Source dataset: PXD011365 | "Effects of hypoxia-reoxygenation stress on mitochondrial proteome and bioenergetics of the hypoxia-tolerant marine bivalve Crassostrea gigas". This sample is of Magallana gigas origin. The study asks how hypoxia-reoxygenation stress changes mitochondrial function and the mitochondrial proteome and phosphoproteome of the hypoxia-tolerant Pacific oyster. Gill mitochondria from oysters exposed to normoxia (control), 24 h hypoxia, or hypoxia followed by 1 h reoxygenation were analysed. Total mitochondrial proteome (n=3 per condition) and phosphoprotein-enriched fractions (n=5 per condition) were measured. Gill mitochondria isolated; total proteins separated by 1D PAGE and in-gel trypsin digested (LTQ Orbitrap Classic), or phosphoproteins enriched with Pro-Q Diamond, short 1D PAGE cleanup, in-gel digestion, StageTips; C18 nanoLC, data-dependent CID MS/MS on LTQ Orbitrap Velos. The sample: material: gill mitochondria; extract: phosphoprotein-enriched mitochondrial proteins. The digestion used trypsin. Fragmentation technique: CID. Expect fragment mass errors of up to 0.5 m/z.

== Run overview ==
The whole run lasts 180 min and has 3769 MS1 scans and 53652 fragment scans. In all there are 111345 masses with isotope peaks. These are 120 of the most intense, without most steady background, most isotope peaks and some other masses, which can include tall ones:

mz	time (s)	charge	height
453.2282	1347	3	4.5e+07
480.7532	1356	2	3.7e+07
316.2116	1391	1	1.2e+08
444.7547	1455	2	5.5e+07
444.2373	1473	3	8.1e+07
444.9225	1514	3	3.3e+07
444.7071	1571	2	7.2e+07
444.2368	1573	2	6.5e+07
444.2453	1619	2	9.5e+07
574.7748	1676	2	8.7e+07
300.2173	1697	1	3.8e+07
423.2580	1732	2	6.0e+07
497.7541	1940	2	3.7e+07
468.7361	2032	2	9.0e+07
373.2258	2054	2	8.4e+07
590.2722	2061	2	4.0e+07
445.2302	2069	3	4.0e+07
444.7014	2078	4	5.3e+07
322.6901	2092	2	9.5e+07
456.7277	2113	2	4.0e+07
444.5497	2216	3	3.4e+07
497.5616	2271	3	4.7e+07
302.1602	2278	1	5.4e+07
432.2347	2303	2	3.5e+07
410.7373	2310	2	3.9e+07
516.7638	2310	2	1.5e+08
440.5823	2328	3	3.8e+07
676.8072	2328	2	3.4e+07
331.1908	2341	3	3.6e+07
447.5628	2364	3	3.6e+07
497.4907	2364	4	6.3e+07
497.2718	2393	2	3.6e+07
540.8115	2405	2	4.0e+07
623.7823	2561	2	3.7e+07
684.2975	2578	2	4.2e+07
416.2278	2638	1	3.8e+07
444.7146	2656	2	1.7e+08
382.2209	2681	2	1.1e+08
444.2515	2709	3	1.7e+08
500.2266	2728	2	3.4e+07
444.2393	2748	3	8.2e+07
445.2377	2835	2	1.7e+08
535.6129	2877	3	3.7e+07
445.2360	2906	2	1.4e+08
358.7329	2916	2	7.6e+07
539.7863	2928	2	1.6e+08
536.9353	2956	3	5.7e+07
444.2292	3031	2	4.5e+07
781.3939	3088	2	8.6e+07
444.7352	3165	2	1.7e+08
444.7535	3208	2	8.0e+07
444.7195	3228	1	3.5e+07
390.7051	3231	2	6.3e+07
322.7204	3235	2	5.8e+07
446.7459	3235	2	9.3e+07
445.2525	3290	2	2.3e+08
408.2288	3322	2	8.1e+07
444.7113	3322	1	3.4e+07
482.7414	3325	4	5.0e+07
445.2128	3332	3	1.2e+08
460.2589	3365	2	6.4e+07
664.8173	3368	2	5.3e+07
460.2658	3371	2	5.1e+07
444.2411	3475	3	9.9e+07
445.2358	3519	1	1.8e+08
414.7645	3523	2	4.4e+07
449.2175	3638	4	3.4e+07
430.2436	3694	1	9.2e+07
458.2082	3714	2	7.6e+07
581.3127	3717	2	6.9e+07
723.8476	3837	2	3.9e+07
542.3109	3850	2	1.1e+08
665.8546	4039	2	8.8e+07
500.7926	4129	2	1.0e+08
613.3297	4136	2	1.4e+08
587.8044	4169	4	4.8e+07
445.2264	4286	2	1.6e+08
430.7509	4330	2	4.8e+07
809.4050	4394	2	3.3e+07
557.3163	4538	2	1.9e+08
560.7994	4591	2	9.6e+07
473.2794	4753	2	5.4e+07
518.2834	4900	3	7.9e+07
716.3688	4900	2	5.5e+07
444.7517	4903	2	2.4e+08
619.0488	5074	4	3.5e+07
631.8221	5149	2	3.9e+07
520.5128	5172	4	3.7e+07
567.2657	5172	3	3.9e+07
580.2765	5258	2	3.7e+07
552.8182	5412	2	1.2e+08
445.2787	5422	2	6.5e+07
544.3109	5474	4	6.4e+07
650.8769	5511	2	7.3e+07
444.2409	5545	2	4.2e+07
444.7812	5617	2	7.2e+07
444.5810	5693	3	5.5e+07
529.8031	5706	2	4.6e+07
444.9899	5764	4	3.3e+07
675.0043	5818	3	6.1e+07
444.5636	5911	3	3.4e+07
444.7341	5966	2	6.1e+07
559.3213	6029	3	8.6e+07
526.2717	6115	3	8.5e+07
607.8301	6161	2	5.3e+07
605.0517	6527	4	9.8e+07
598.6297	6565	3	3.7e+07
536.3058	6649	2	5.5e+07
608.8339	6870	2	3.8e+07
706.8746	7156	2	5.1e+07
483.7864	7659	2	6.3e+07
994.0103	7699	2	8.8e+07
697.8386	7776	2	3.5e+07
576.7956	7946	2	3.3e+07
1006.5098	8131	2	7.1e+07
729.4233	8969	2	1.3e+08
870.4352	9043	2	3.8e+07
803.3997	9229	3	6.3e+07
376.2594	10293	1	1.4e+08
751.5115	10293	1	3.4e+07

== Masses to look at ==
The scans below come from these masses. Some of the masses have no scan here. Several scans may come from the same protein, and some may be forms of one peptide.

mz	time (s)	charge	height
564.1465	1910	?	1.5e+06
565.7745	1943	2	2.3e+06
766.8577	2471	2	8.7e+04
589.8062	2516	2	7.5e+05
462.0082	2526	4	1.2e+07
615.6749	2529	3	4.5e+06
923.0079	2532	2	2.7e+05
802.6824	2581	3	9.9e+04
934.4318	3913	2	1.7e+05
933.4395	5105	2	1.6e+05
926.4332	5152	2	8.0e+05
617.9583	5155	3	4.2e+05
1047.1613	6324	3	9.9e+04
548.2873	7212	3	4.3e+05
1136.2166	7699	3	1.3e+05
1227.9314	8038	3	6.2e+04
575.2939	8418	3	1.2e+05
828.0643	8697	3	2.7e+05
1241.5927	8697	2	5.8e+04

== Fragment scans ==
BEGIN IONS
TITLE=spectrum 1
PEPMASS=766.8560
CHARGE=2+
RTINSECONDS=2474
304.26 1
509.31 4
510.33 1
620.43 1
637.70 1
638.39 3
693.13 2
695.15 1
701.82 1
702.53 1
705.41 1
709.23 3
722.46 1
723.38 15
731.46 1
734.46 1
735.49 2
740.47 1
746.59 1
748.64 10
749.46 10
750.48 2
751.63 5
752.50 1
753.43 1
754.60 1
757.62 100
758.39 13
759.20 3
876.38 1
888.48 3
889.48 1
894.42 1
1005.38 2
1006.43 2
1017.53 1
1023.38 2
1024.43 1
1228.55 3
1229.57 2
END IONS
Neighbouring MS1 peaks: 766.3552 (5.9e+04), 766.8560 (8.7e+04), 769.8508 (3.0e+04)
Proposed sequence: EQEQEHLETFNK picked at isotope +1
ID confidence: 0.99
Lower-ranked matches: none found
Source protein: 5-demethoxyubiquinone hydroxylase, mitochondrial (CGI_10008420, K1QQZ7, Magallana gigas)
Fragment ions:
m/z 509.31: y4
m/z 510.33: y4+i
m/z 638.39: y5
m/z 751.63: y6
m/z 752.50: y6+i
m/z 757.62: precursor-H2O^2
m/z 888.48: y7
m/z 889.48: y7+i
m/z 894.42: b7
m/z 1005.38: b8-H2O
m/z 1023.38: b8
m/z 1024.43: b8+i

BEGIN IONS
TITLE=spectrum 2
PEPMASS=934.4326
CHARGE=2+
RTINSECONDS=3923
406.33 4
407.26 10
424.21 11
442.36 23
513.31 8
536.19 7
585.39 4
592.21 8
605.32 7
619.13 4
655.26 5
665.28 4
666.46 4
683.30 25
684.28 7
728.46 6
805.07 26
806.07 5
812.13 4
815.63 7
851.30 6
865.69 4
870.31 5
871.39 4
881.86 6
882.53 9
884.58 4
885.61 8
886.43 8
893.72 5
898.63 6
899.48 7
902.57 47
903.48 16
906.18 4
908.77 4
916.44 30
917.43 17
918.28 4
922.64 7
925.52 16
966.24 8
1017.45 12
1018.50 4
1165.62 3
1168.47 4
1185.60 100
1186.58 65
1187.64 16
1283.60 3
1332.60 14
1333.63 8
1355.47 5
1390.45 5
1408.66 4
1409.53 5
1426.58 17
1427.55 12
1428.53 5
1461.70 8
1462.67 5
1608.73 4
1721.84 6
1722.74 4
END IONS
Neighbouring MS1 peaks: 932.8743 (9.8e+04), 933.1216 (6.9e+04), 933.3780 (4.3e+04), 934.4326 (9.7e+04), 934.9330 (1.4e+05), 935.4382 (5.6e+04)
Proposed sequence: C(cam)VFEM(ox)PADSSSQAPVVK
ID confidence: 0.99
Lower-ranked matches: none found
Source protein: Vesicle-associated membrane protein/synaptobrevin-binding protein (CGI_10015695, K1R586, Magallana gigas)
Fragment ions:
m/z 407.26: b3
m/z 424.21: y4-H2O
m/z 442.36: y4
m/z 513.31: y5
m/z 536.19: b4
m/z 655.26: a5
m/z 665.28: b5-H2O
m/z 683.30: b5
m/z 684.28: b5+i
m/z 728.46: y7
m/z 805.07: y15^2
m/z 851.30: b7
m/z 884.58: y9-H2O
m/z 902.57: y9
m/z 903.48: y9+i
m/z 925.52: precursor-H2O^2
m/z 966.24: b8
m/z 1017.45: y10
m/z 1018.50: y10+i
m/z 1185.60: y12
m/z 1186.58: y12+i
m/z 1332.60: y13
m/z 1333.63: y13+i
m/z 1355.47: b12
m/z 1408.66: b13-H2O
m/z 1409.53: b13-NH3
m/z 1426.58: b13
m/z 1427.55: b13+i
m/z 1461.70: y14
m/z 1462.67: y14+i
m/z 1608.73: y15
m/z 1721.84: b16
m/z 1722.74: b16+i

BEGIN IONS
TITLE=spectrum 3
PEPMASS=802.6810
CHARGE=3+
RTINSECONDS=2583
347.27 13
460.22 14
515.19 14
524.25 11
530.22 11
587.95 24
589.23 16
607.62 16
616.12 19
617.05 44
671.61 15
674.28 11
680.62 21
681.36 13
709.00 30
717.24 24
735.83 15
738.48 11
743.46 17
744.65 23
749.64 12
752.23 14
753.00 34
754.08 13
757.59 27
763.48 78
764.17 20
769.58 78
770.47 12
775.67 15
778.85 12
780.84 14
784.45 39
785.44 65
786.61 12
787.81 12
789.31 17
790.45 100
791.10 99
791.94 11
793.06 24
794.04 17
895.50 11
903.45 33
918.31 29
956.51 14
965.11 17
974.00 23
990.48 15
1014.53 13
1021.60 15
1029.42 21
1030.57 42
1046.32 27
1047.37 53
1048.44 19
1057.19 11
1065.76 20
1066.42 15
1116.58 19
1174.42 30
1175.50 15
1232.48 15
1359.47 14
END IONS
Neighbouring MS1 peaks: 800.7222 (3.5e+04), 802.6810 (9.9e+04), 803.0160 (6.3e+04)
Proposed sequence: (ac)-SDRESGDEQQGQGSGEQELATR
ID confidence: 0.99
Lower-ranked matches: none found
Source protein: Transcriptional activator protein Pur-alpha (CGI_10018991, K1RWS2, Magallana gigas)
Fragment ions:
m/z 347.27: y3
m/z 460.22: y4
m/z 530.22: b4
m/z 589.23: y5
m/z 616.12: b11^2
m/z 617.05: y12^2 or b5
m/z 674.28: b6
m/z 680.62: y13^2 or b12^2
m/z 709.00: b13^2
m/z 717.24: y6
m/z 743.46: b14-H2O^2
m/z 744.65: y14^2
m/z 752.23: b14^2
m/z 780.84: b15^2
m/z 789.31: b7
m/z 895.50: y17^2
m/z 903.45: y8
m/z 918.31: b8
m/z 974.00: b18^2
m/z 990.48: y9
m/z 1029.42: y10-H2O or b9-NH3
m/z 1030.57: b19^2
m/z 1046.32: b9
m/z 1047.37: y10
m/z 1048.44: y10+i
m/z 1065.76: b20^2
m/z 1116.58: b21^2
m/z 1174.42: b10
m/z 1232.48: y12
m/z 1359.47: b12

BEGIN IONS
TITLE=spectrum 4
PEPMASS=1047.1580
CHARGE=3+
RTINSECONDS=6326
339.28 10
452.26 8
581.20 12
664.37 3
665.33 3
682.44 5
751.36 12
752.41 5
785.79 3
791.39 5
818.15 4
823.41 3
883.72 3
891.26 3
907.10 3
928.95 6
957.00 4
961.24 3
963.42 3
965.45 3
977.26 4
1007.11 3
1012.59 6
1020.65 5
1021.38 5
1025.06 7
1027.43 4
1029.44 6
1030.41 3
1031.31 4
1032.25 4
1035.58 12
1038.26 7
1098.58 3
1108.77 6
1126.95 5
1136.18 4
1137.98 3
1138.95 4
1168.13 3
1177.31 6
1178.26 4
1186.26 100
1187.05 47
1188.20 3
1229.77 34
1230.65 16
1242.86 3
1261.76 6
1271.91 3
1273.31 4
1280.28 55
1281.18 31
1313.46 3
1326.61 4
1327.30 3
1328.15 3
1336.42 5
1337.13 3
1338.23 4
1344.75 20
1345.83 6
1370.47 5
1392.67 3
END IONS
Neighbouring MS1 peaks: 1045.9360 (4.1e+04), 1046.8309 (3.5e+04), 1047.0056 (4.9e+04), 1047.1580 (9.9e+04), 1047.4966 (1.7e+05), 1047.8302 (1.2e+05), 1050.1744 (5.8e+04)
Proposed sequence: (pyro)-QVQLETSPPTYASIVDSESGKKDDDYQR
ID confidence: 0.90
Lower-ranked matches: none found
Source protein: Vesicle-associated membrane protein/synaptobrevin-binding protein (CGI_10015695, K1R586, Magallana gigas)
Fragment ions:
m/z 339.28: b3
m/z 452.26: b4
m/z 581.20: y4 or b5
m/z 664.37: b6-H2O
m/z 682.44: b6
m/z 751.36: b7-H2O
m/z 957.00: y17^2
m/z 963.42: b9
m/z 1186.26: y21^2
m/z 1229.77: y22^2
m/z 1280.28: y23^2 or b24^2
m/z 1344.75: y24^2

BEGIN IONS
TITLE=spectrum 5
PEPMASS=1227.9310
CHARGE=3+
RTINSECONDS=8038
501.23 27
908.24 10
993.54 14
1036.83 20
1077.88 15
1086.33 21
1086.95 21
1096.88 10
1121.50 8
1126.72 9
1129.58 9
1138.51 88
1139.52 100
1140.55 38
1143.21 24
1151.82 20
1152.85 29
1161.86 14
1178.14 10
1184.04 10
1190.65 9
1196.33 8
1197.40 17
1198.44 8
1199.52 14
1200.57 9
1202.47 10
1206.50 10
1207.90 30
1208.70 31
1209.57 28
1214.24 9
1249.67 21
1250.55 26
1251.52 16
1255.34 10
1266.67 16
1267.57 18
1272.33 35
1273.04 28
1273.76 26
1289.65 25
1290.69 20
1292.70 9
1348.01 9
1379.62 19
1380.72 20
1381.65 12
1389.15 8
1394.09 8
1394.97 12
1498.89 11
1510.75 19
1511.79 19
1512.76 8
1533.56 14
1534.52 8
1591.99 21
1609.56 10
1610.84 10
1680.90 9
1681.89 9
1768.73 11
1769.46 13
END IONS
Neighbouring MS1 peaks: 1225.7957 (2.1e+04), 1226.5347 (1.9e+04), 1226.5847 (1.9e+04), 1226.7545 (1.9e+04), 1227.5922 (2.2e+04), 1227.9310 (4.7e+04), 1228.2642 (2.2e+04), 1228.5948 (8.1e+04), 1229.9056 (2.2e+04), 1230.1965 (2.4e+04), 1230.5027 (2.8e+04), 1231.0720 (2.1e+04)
Proposed sequence: YC(cam)VRPNSGIIEPNQSVSVAVMLQPFDYDPQEK picked at isotope +1
ID confidence: 0.70
Lower-ranked matches: YC(cam)VRPN(deam)SGIIEPNQSVSVAVMLQPFDYDPQEK, 0.10
Deamidation and a 13C precursor both add about 1 Da.
Source protein: Vesicle-associated membrane protein/synaptobrevin-binding protein (CGI_10015695, K1R586, Magallana gigas)
Fragment ions (top candidate):
m/z 501.23: y4
m/z 908.24: b16^2
m/z 1036.83: b19^2
m/z 1086.33: b20^2
m/z 1121.50: y9-NH3
m/z 1138.51: y9
m/z 1139.52: y20-H2O^2 or y20-NH3^2
m/z 1151.82: b21^2
m/z 1266.67: y10
m/z 1272.33: b23^2
m/z 1289.65: b11
m/z 1290.69: b11+i
m/z 1379.62: y11
m/z 1380.72: y11+i
m/z 1510.75: y12
m/z 1511.79: y12+i
m/z 1533.56: b27^2
m/z 1610.84: b14-H2O
m/z 1680.90: y14
m/z 1681.89: y14+i

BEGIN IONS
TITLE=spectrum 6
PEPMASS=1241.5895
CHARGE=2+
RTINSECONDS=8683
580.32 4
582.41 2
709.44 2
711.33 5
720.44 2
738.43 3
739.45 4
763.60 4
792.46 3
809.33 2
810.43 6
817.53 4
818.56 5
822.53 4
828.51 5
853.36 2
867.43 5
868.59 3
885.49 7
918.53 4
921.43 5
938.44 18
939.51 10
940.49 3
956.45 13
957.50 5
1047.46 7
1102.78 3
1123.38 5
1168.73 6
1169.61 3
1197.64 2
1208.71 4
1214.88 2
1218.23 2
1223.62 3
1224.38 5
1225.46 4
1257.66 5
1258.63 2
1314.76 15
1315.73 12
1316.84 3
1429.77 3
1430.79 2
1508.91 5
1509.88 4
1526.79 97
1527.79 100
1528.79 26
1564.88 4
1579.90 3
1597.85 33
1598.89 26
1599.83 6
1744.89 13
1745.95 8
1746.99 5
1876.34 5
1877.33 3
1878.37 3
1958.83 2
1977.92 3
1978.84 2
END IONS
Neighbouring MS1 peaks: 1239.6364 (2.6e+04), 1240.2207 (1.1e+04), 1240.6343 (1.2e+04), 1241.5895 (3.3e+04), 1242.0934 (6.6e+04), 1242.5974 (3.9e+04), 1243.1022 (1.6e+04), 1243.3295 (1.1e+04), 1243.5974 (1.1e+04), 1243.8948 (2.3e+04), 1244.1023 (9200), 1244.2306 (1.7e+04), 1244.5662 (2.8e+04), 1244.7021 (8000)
Proposed sequence: FMVQTMFAPDGPIESQEQLWK
ID confidence: 0.99
Lower-ranked matches: none found
Source protein: Vesicle-associated membrane protein/synaptobrevin-binding protein (CGI_10015695, K1R586, Magallana gigas)
Fragment ions:
m/z 720.44: b6-H2O
m/z 738.43: b6
m/z 867.43: b7-H2O
m/z 868.59: b7-H2O+i
m/z 885.49: b7
m/z 918.53: y7
m/z 938.44: b8-H2O
m/z 956.45: b8
m/z 957.50: b8+i
m/z 1047.46: y8
m/z 1102.78: y19^2
m/z 1197.64: a11
m/z 1208.71: b11-NH3
m/z 1257.66: y10
m/z 1258.63: y10+i
m/z 1314.76: y11
m/z 1315.73: y11+i
m/z 1429.77: y12
m/z 1430.79: y12+i
m/z 1508.91: y13-H2O
m/z 1509.88: y13-H2O+i
m/z 1526.79: y13
m/z 1527.79: y13+i
m/z 1564.88: b14
m/z 1579.90: y14-H2O
m/z 1597.85: y14
m/z 1598.89: y14+i
m/z 1744.89: y15
m/z 1745.95: y15+i

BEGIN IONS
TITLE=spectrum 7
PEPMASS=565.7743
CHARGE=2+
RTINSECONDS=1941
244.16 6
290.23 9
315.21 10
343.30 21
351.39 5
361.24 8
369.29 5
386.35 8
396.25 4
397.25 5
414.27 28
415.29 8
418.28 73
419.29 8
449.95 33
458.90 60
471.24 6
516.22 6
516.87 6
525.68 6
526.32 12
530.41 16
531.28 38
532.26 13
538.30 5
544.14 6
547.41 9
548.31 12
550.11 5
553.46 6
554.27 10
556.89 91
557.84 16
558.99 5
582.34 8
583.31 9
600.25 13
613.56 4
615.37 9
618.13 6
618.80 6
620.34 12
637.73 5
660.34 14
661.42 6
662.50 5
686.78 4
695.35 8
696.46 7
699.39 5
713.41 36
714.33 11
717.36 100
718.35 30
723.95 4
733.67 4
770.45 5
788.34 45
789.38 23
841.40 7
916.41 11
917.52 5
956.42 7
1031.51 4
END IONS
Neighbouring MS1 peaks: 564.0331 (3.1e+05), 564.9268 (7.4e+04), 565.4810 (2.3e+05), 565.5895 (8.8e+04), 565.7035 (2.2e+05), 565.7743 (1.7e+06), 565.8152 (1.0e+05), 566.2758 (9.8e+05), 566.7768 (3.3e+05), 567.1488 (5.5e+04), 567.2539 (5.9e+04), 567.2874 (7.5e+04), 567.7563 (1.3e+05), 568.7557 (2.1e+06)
Proposed sequence: VDQAGELGADR
ID confidence: 0.99
Lower-ranked matches: none found
Source protein: 5-demethoxyubiquinone hydroxylase, mitochondrial (CGI_10008420, K1QQZ7, Magallana gigas)
Fragment ions:
m/z 290.23: y2
m/z 315.21: a3
m/z 343.30: b3
m/z 361.24: y3
m/z 396.25: b4-H2O
m/z 397.25: b4-NH3
m/z 414.27: b4
m/z 415.29: b4+i
m/z 418.28: y4
m/z 419.29: y4+i
m/z 458.90: y9^2
m/z 471.24: b5
m/z 516.22: y10^2
m/z 531.28: y5
m/z 532.26: y5+i
m/z 556.89: precursor-H2O^2
m/z 582.34: b6-H2O
m/z 583.31: b6-NH3
m/z 600.25: b6
m/z 660.34: y6
m/z 661.42: y6+i
m/z 695.35: b7-H2O
m/z 699.39: y7-H2O
m/z 713.41: b7
m/z 714.33: b7+i
m/z 717.36: y7
m/z 718.35: y7+i
m/z 788.34: y8
m/z 789.38: y8+i
m/z 841.40: b9
m/z 916.41: y9
m/z 917.52: y9+i
m/z 956.42: b10
m/z 1031.51: y10

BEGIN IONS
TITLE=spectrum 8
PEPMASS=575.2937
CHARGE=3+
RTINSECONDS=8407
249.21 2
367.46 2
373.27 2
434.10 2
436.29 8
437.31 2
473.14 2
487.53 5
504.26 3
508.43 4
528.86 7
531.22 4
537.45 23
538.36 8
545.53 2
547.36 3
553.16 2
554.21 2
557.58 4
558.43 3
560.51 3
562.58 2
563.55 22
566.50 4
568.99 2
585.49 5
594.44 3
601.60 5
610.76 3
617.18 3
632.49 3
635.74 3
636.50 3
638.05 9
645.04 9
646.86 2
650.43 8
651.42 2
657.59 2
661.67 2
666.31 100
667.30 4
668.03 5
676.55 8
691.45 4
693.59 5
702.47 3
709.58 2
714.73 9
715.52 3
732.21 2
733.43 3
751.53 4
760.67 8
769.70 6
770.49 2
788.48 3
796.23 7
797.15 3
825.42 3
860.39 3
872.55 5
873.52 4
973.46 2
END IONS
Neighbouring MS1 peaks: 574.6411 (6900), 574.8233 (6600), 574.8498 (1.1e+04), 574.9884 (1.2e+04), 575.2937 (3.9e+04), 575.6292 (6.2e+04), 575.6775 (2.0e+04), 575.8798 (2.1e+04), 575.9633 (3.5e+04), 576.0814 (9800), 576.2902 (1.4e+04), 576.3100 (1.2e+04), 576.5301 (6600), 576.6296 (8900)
Proposed sequence: N(deam)AGEMIDKLTLTFNR
ID confidence: 0.95
Lower-ranked matches: none found
Source protein: F-ATPase gamma subunit (A0A8W8LM86, Magallana gigas)
Fragment ions:
m/z 373.27: b4
m/z 436.29: y3
m/z 437.31: y3+i
m/z 504.26: b5
m/z 537.45: y4
m/z 538.36: y4+i
m/z 594.44: b11^2
m/z 645.04: b12^2
m/z 650.43: y5
m/z 651.42: y5+i
m/z 676.55: y11^2
m/z 733.43: y6-H2O
m/z 751.53: y6
m/z 760.67: y13-H2O^2
m/z 860.39: b8
m/z 973.46: b9

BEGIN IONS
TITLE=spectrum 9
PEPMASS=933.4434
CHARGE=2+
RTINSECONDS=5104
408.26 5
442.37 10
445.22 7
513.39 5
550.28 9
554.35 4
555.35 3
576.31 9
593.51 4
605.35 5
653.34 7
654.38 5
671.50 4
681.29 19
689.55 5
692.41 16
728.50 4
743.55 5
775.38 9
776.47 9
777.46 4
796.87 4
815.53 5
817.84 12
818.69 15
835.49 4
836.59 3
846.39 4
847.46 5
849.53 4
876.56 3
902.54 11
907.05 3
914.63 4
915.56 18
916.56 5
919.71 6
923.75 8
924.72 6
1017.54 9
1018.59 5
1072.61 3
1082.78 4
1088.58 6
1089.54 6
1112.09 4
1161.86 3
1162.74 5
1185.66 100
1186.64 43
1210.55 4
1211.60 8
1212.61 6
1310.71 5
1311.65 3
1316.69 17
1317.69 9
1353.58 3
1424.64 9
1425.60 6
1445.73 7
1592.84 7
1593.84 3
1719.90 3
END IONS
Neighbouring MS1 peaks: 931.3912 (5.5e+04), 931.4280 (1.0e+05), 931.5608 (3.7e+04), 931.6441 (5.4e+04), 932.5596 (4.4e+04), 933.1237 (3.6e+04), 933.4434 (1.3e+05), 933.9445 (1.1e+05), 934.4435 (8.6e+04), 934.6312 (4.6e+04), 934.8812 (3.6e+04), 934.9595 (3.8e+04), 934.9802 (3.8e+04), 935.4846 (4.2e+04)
Compared with scan 2, this peptide measures about 1.98 Da lighter. The peaks in common include that scan's y4, y5, y7, y9, y10 and y12.
Proposed sequence: C(pam)VFEMPADSSSQAPVVK
ID confidence: 0.90
Lower-ranked matches: none found
Source protein: Vesicle-associated membrane protein/synaptobrevin-binding protein (CGI_10015695, K1R586, Magallana gigas)
Fragment ions:
m/z 408.26: y8^2
m/z 442.37: y4
m/z 513.39: y5
m/z 550.28: b4
m/z 593.51: y12^2
m/z 653.34: a5
m/z 681.29: b5
m/z 728.50: y7
m/z 796.87: y15^2
m/z 815.53: y8
m/z 846.39: y16^2
m/z 849.53: b7
m/z 902.54: y9
m/z 1017.54: y10
m/z 1018.59: y10+i
m/z 1088.58: y11
m/z 1185.66: y12
m/z 1186.64: y12+i
m/z 1316.69: y13
m/z 1317.69: y13+i
m/z 1353.58: b12
m/z 1424.64: b13
m/z 1425.60: b13+i
m/z 1445.73: y14
m/z 1592.84: y15
m/z 1593.84: y15+i
m/z 1719.90: b16

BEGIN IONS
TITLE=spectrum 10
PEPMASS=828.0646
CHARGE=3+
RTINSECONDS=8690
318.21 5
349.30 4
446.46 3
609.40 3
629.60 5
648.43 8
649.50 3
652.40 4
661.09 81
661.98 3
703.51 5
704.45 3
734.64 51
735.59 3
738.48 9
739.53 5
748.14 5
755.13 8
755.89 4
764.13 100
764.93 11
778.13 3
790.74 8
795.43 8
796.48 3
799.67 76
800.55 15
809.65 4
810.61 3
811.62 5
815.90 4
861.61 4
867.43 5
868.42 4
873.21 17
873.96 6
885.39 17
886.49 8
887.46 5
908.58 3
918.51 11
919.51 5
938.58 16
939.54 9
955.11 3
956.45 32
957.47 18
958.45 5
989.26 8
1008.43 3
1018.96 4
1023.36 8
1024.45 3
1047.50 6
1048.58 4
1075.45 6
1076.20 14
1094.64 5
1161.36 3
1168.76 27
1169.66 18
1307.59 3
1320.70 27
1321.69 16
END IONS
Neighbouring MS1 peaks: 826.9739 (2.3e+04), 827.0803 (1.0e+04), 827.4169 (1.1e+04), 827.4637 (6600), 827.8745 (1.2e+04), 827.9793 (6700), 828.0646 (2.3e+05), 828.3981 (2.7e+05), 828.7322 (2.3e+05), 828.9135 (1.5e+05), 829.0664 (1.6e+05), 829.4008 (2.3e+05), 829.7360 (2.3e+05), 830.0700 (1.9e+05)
Same neutral mass as scan 6, at another charge and at about the same time. Recurring here: that scan's b6, b7, b8, y7 and y8.
Proposed sequence: FMVQTMFAPDGPIESQEQLWK
ID confidence: 0.99
Lower-ranked matches: none found
Source protein: Vesicle-associated membrane protein/synaptobrevin-binding protein (CGI_10015695, K1R586, Magallana gigas)
Fragment ions:
m/z 446.46: y3
m/z 629.60: y10^2
m/z 703.51: y5
m/z 738.48: b6
m/z 739.53: b6+i
m/z 755.13: y13-H2O^2
m/z 764.13: y13^2
m/z 799.67: y14^2
m/z 867.43: b7-H2O
m/z 873.21: y15^2
m/z 885.39: b7
m/z 886.49: b7+i
m/z 918.51: y7
m/z 919.51: y7+i
m/z 938.58: y16^2
m/z 955.11: b17^2
m/z 956.45: b8
m/z 957.47: b8+i
m/z 989.26: y17^2
m/z 1018.96: b18^2
m/z 1047.50: y8
m/z 1048.58: y8+i
m/z 1168.76: b20^2

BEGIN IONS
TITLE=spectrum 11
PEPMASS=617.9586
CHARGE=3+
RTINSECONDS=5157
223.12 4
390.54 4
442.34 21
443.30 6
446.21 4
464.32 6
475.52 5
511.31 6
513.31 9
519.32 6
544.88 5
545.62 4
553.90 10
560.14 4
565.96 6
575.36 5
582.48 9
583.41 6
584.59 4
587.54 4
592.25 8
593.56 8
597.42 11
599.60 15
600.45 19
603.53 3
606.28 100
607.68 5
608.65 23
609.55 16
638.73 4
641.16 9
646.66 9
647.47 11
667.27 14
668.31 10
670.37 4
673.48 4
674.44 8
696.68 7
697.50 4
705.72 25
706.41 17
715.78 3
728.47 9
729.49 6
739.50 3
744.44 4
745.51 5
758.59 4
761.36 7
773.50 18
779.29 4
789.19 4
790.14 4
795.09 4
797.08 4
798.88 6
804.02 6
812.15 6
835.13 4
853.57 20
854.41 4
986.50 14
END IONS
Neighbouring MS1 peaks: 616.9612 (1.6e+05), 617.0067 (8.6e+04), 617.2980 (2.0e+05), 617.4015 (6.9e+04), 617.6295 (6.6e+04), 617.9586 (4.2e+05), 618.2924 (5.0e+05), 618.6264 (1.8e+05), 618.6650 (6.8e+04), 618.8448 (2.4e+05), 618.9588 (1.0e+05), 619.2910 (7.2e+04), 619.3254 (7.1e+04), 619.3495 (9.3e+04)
Compared with scan 9, the neutral mass is about 14.02 Da lighter. Shared peaks include scan 9's y4, y5, y7, y12^2 and y15^2. Moved by the same mass: scan 9's b5 to 667.27.
Proposed sequence: C(cam)VFEMPADSSSQAPVVK
ID confidence: 0.90
Lower-ranked matches: none found
Source protein: Vesicle-associated membrane protein/synaptobrevin-binding protein (CGI_10015695, K1R586, Magallana gigas)
Fragment ions:
m/z 442.34: y4
m/z 443.30: y4+i
m/z 513.31: y5
m/z 544.88: y11^2
m/z 553.90: b10-H2O^2
m/z 593.56: y12^2
m/z 597.42: b11-H2O^2
m/z 606.28: b11^2
m/z 667.27: b5
m/z 670.37: b12^2
m/z 705.72: b13^2
m/z 728.47: y7
m/z 797.08: y15^2
m/z 853.57: b16^2

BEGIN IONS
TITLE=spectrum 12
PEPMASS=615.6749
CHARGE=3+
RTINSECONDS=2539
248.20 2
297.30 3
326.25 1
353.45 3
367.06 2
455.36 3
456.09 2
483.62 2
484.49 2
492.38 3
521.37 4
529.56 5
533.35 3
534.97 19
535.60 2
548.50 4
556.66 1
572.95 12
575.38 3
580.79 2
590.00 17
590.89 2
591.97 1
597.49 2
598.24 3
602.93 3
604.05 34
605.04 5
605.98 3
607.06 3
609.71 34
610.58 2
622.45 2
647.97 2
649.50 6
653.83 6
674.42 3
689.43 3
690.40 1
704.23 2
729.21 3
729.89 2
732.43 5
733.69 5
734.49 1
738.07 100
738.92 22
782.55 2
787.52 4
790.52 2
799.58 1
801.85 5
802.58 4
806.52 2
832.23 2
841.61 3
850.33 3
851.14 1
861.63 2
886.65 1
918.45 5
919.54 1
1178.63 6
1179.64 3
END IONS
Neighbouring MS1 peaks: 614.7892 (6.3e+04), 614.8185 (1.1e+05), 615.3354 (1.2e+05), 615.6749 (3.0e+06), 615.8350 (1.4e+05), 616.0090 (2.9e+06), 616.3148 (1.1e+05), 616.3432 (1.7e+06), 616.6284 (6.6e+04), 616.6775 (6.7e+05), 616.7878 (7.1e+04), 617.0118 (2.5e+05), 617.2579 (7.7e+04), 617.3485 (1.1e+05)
Proposed sequence: ELKPAKPYGEQATALTK
ID confidence: 0.99
Lower-ranked matches: none found
Source protein: F-ATPase gamma subunit (A0A8W8LM86, Magallana gigas)
Fragment ions:
m/z 455.36: b8-H2O^2
m/z 521.37: b5-H2O
m/z 533.35: y5
m/z 534.97: y15^3
m/z 572.95: y16^3
m/z 590.00: y11^2
m/z 609.71: precursor-H2O^3
m/z 649.50: b6-H2O
m/z 653.83: y12^2
m/z 689.43: y13^2
m/z 732.43: y7
m/z 738.07: y14^2
m/z 790.52: b15-H2O^2
m/z 801.85: y15^2
m/z 918.45: y9
m/z 919.54: y9+i
m/z 1178.63: y11
m/z 1179.64: y11+i

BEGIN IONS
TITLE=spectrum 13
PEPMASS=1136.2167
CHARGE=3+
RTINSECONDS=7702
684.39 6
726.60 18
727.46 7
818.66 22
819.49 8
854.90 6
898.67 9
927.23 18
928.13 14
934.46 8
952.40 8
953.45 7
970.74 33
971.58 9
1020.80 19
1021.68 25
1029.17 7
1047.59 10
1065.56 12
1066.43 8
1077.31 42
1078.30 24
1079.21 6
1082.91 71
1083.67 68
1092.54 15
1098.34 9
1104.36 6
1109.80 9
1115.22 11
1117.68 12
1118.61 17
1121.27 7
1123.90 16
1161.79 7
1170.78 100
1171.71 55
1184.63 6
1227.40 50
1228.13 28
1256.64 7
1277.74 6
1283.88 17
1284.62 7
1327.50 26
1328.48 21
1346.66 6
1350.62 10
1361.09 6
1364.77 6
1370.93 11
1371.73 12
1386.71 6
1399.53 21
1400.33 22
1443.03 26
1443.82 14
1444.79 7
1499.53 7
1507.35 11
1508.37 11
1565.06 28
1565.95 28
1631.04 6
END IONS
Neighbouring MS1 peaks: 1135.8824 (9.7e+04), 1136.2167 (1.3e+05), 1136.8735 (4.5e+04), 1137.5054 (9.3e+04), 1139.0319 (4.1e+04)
Proposed sequence: IYDESGSSLIGELTSGC(cam)PSPSLKENVSMGYVK picked at isotope +2
ID confidence: 0.95
Lower-ranked matches: none found
Source protein: Aminomethyltransferase (A0A8W8M088, Magallana gigas)
Fragment ions:
m/z 684.39: y6
m/z 726.60: y13^2
m/z 818.66: y15^2 or y23^3
m/z 898.67: y16^2
m/z 927.23: y17^2
m/z 952.40: b9
m/z 970.74: y18^2
m/z 1020.80: y19^2
m/z 1047.59: b10-H2O
m/z 1065.56: b10
m/z 1066.43: b10+i
m/z 1077.31: y20^2
m/z 1161.79: y22-H2O^2
m/z 1170.78: y22^2
m/z 1227.40: y23^2
m/z 1283.88: y24^2
m/z 1327.50: y25^2
m/z 1346.66: b13-H2O
m/z 1361.09: b26^2
m/z 1364.77: b13
m/z 1370.93: y26^2
m/z 1399.53: y27^2
m/z 1443.03: y28^2
m/z 1507.35: y29^2
m/z 1565.06: y30^2

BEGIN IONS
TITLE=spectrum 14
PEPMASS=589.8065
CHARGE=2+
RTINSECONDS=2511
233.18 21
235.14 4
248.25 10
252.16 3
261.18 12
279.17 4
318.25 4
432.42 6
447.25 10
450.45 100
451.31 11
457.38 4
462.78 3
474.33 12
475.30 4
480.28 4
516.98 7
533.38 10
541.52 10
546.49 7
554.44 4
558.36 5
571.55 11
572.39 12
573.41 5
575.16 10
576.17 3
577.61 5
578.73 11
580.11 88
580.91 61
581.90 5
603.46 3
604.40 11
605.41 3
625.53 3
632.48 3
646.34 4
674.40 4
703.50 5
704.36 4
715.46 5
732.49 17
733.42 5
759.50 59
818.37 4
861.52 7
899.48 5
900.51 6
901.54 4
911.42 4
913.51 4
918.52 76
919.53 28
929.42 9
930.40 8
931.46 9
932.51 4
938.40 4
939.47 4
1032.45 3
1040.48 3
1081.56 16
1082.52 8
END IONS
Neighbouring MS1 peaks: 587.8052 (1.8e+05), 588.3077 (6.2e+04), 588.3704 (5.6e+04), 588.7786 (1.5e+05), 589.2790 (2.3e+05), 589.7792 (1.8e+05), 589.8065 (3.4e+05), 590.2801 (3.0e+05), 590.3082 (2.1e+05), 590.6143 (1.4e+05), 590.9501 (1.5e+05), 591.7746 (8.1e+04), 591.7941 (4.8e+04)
Relative to scan 12, the neutral mass is about 666.40 Da lighter. The peaks in common include that scan's y5, y7 and y9.
Proposed sequence: PYGEQATALTK
ID confidence: 0.99
Lower-ranked matches: none found
Source protein: F-ATPase gamma subunit (A0A8W8LM86, Magallana gigas)
Fragment ions:
m/z 233.18: a2
m/z 248.25: y2
m/z 261.18: b2
m/z 318.25: b3
m/z 432.42: y4
m/z 447.25: b4
m/z 533.38: y5
m/z 541.52: y10^2
m/z 575.16: b5
m/z 576.17: b5+i
m/z 604.40: y6
m/z 605.41: y6+i
m/z 646.34: b6
m/z 715.46: y7-NH3
m/z 732.49: y7
m/z 733.42: y7+i
m/z 818.37: b8
m/z 861.52: y8
m/z 900.51: y9-H2O
m/z 913.51: b9-H2O
m/z 918.52: y9
m/z 919.53: y9+i
m/z 931.46: b9
m/z 932.51: b9+i
m/z 1032.45: b10
m/z 1081.56: y10
m/z 1082.52: y10+i

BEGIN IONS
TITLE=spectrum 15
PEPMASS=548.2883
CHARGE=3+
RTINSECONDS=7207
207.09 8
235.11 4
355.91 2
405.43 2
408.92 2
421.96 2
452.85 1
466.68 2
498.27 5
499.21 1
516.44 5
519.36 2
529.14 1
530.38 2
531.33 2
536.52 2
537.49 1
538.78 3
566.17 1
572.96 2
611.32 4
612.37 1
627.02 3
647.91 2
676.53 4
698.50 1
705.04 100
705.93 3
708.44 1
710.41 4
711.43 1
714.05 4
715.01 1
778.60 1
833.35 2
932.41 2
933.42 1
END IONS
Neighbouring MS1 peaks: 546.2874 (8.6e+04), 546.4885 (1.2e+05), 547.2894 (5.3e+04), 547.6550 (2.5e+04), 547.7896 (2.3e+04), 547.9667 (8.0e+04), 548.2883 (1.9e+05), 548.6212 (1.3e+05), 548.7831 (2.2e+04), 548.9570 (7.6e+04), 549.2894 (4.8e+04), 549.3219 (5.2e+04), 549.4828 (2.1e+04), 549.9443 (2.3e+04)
Proposed sequence: SFGGYVTDIKEWIK
ID confidence: 0.99
Lower-ranked matches: none found
Source protein: Heme-binding protein 2 (A0A8W8IIB5, Magallana gigas)
Fragment ions:
m/z 207.09: a2
m/z 235.11: b2
m/z 611.32: b6
m/z 612.37: b6+i
m/z 676.53: y11^2
m/z 705.04: y12^2

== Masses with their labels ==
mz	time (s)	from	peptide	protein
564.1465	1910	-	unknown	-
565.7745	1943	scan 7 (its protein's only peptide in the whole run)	VDQAGELGADR	5-demethoxyubiquinone hydroxylase, mitochondrial (K1QQZ7) (rests on one peptide)
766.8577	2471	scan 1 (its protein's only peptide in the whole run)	EQEQEHLETFNK picked at isotope +1	5-demethoxyubiquinone hydroxylase, mitochondrial (K1QQZ7) (rests on one peptide)
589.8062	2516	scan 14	PYGEQATALTK	F-ATPase gamma subunit (A0A8W8LM86)
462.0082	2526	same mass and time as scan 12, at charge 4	ELKPAKPYGEQATALTK	F-ATPase gamma subunit (A0A8W8LM86)
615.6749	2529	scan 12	ELKPAKPYGEQATALTK	F-ATPase gamma subunit (A0A8W8LM86)
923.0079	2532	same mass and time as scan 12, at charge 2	ELKPAKPYGEQATALTK	F-ATPase gamma subunit (A0A8W8LM86)
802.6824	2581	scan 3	(ac)-SDRESGDEQQGQGSGEQELATR	Transcriptional activator protein Pur-alpha (K1RWS2)
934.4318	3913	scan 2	C(cam)VFEM(ox)PADSSSQAPVVK	Vesicle-associated membrane protein/synaptobrevin-binding protein (K1R586)
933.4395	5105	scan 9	C(pam)VFEMPADSSSQAPVVK	Vesicle-associated membrane protein/synaptobrevin-binding protein (K1R586)
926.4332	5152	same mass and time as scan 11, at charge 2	C(cam)VFEMPADSSSQAPVVK	Vesicle-associated membrane protein/synaptobrevin-binding protein (K1R586)
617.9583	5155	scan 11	C(cam)VFEMPADSSSQAPVVK	Vesicle-associated membrane protein/synaptobrevin-binding protein (K1R586)
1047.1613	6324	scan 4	(pyro)-QVQLETSPPTYASIVDSESGKKDDDYQR	Vesicle-associated membrane protein/synaptobrevin-binding protein (K1R586)
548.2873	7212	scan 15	SFGGYVTDIKEWIK	Heme-binding protein 2 (A0A8W8IIB5)
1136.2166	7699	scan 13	IYDESGSSLIGELTSGC(cam)PSPSLKENVSMGYVK picked at isotope +2	Aminomethyltransferase (A0A8W8M088)
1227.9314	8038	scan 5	YC(cam)VRPNSGIIEPNQSVSVAVMLQPFDYDPQEK picked at isotope +1 (uncertain)	Vesicle-associated membrane protein/synaptobrevin-binding protein (K1R586)
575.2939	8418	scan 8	N(deam)AGEMIDKLTLTFNR	F-ATPase gamma subunit (A0A8W8LM86)
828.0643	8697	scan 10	FMVQTMFAPDGPIESQEQLWK	Vesicle-associated membrane protein/synaptobrevin-binding protein (K1R586)
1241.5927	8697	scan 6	FMVQTMFAPDGPIESQEQLWK	Vesicle-associated membrane protein/synaptobrevin-binding protein (K1R586)

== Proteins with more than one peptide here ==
- Scans 1 and 7: 2 peptides of 5-demethoxyubiquinone hydroxylase, mitochondrial (CGI_10008420, K1QQZ7, Magallana gigas). These scans cover residues 33-43 and 66-77 of its 195 residues.
- Scans 2, 4, 5, 6, 9, 10 and 11: 4 peptides of Vesicle-associated membrane protein/synaptobrevin-binding protein (CGI_10015695, K1R586, Magallana gigas). These scans cover residues 52-83, 88-108, 122-138 and 154-181 of its 253 residues.
- Scans 8, 12 and 14: 3 peptides of F-ATPase gamma subunit (A0A8W8LM86, Magallana gigas). These scans cover residues 56-72 and 252-266 of its 317 residues.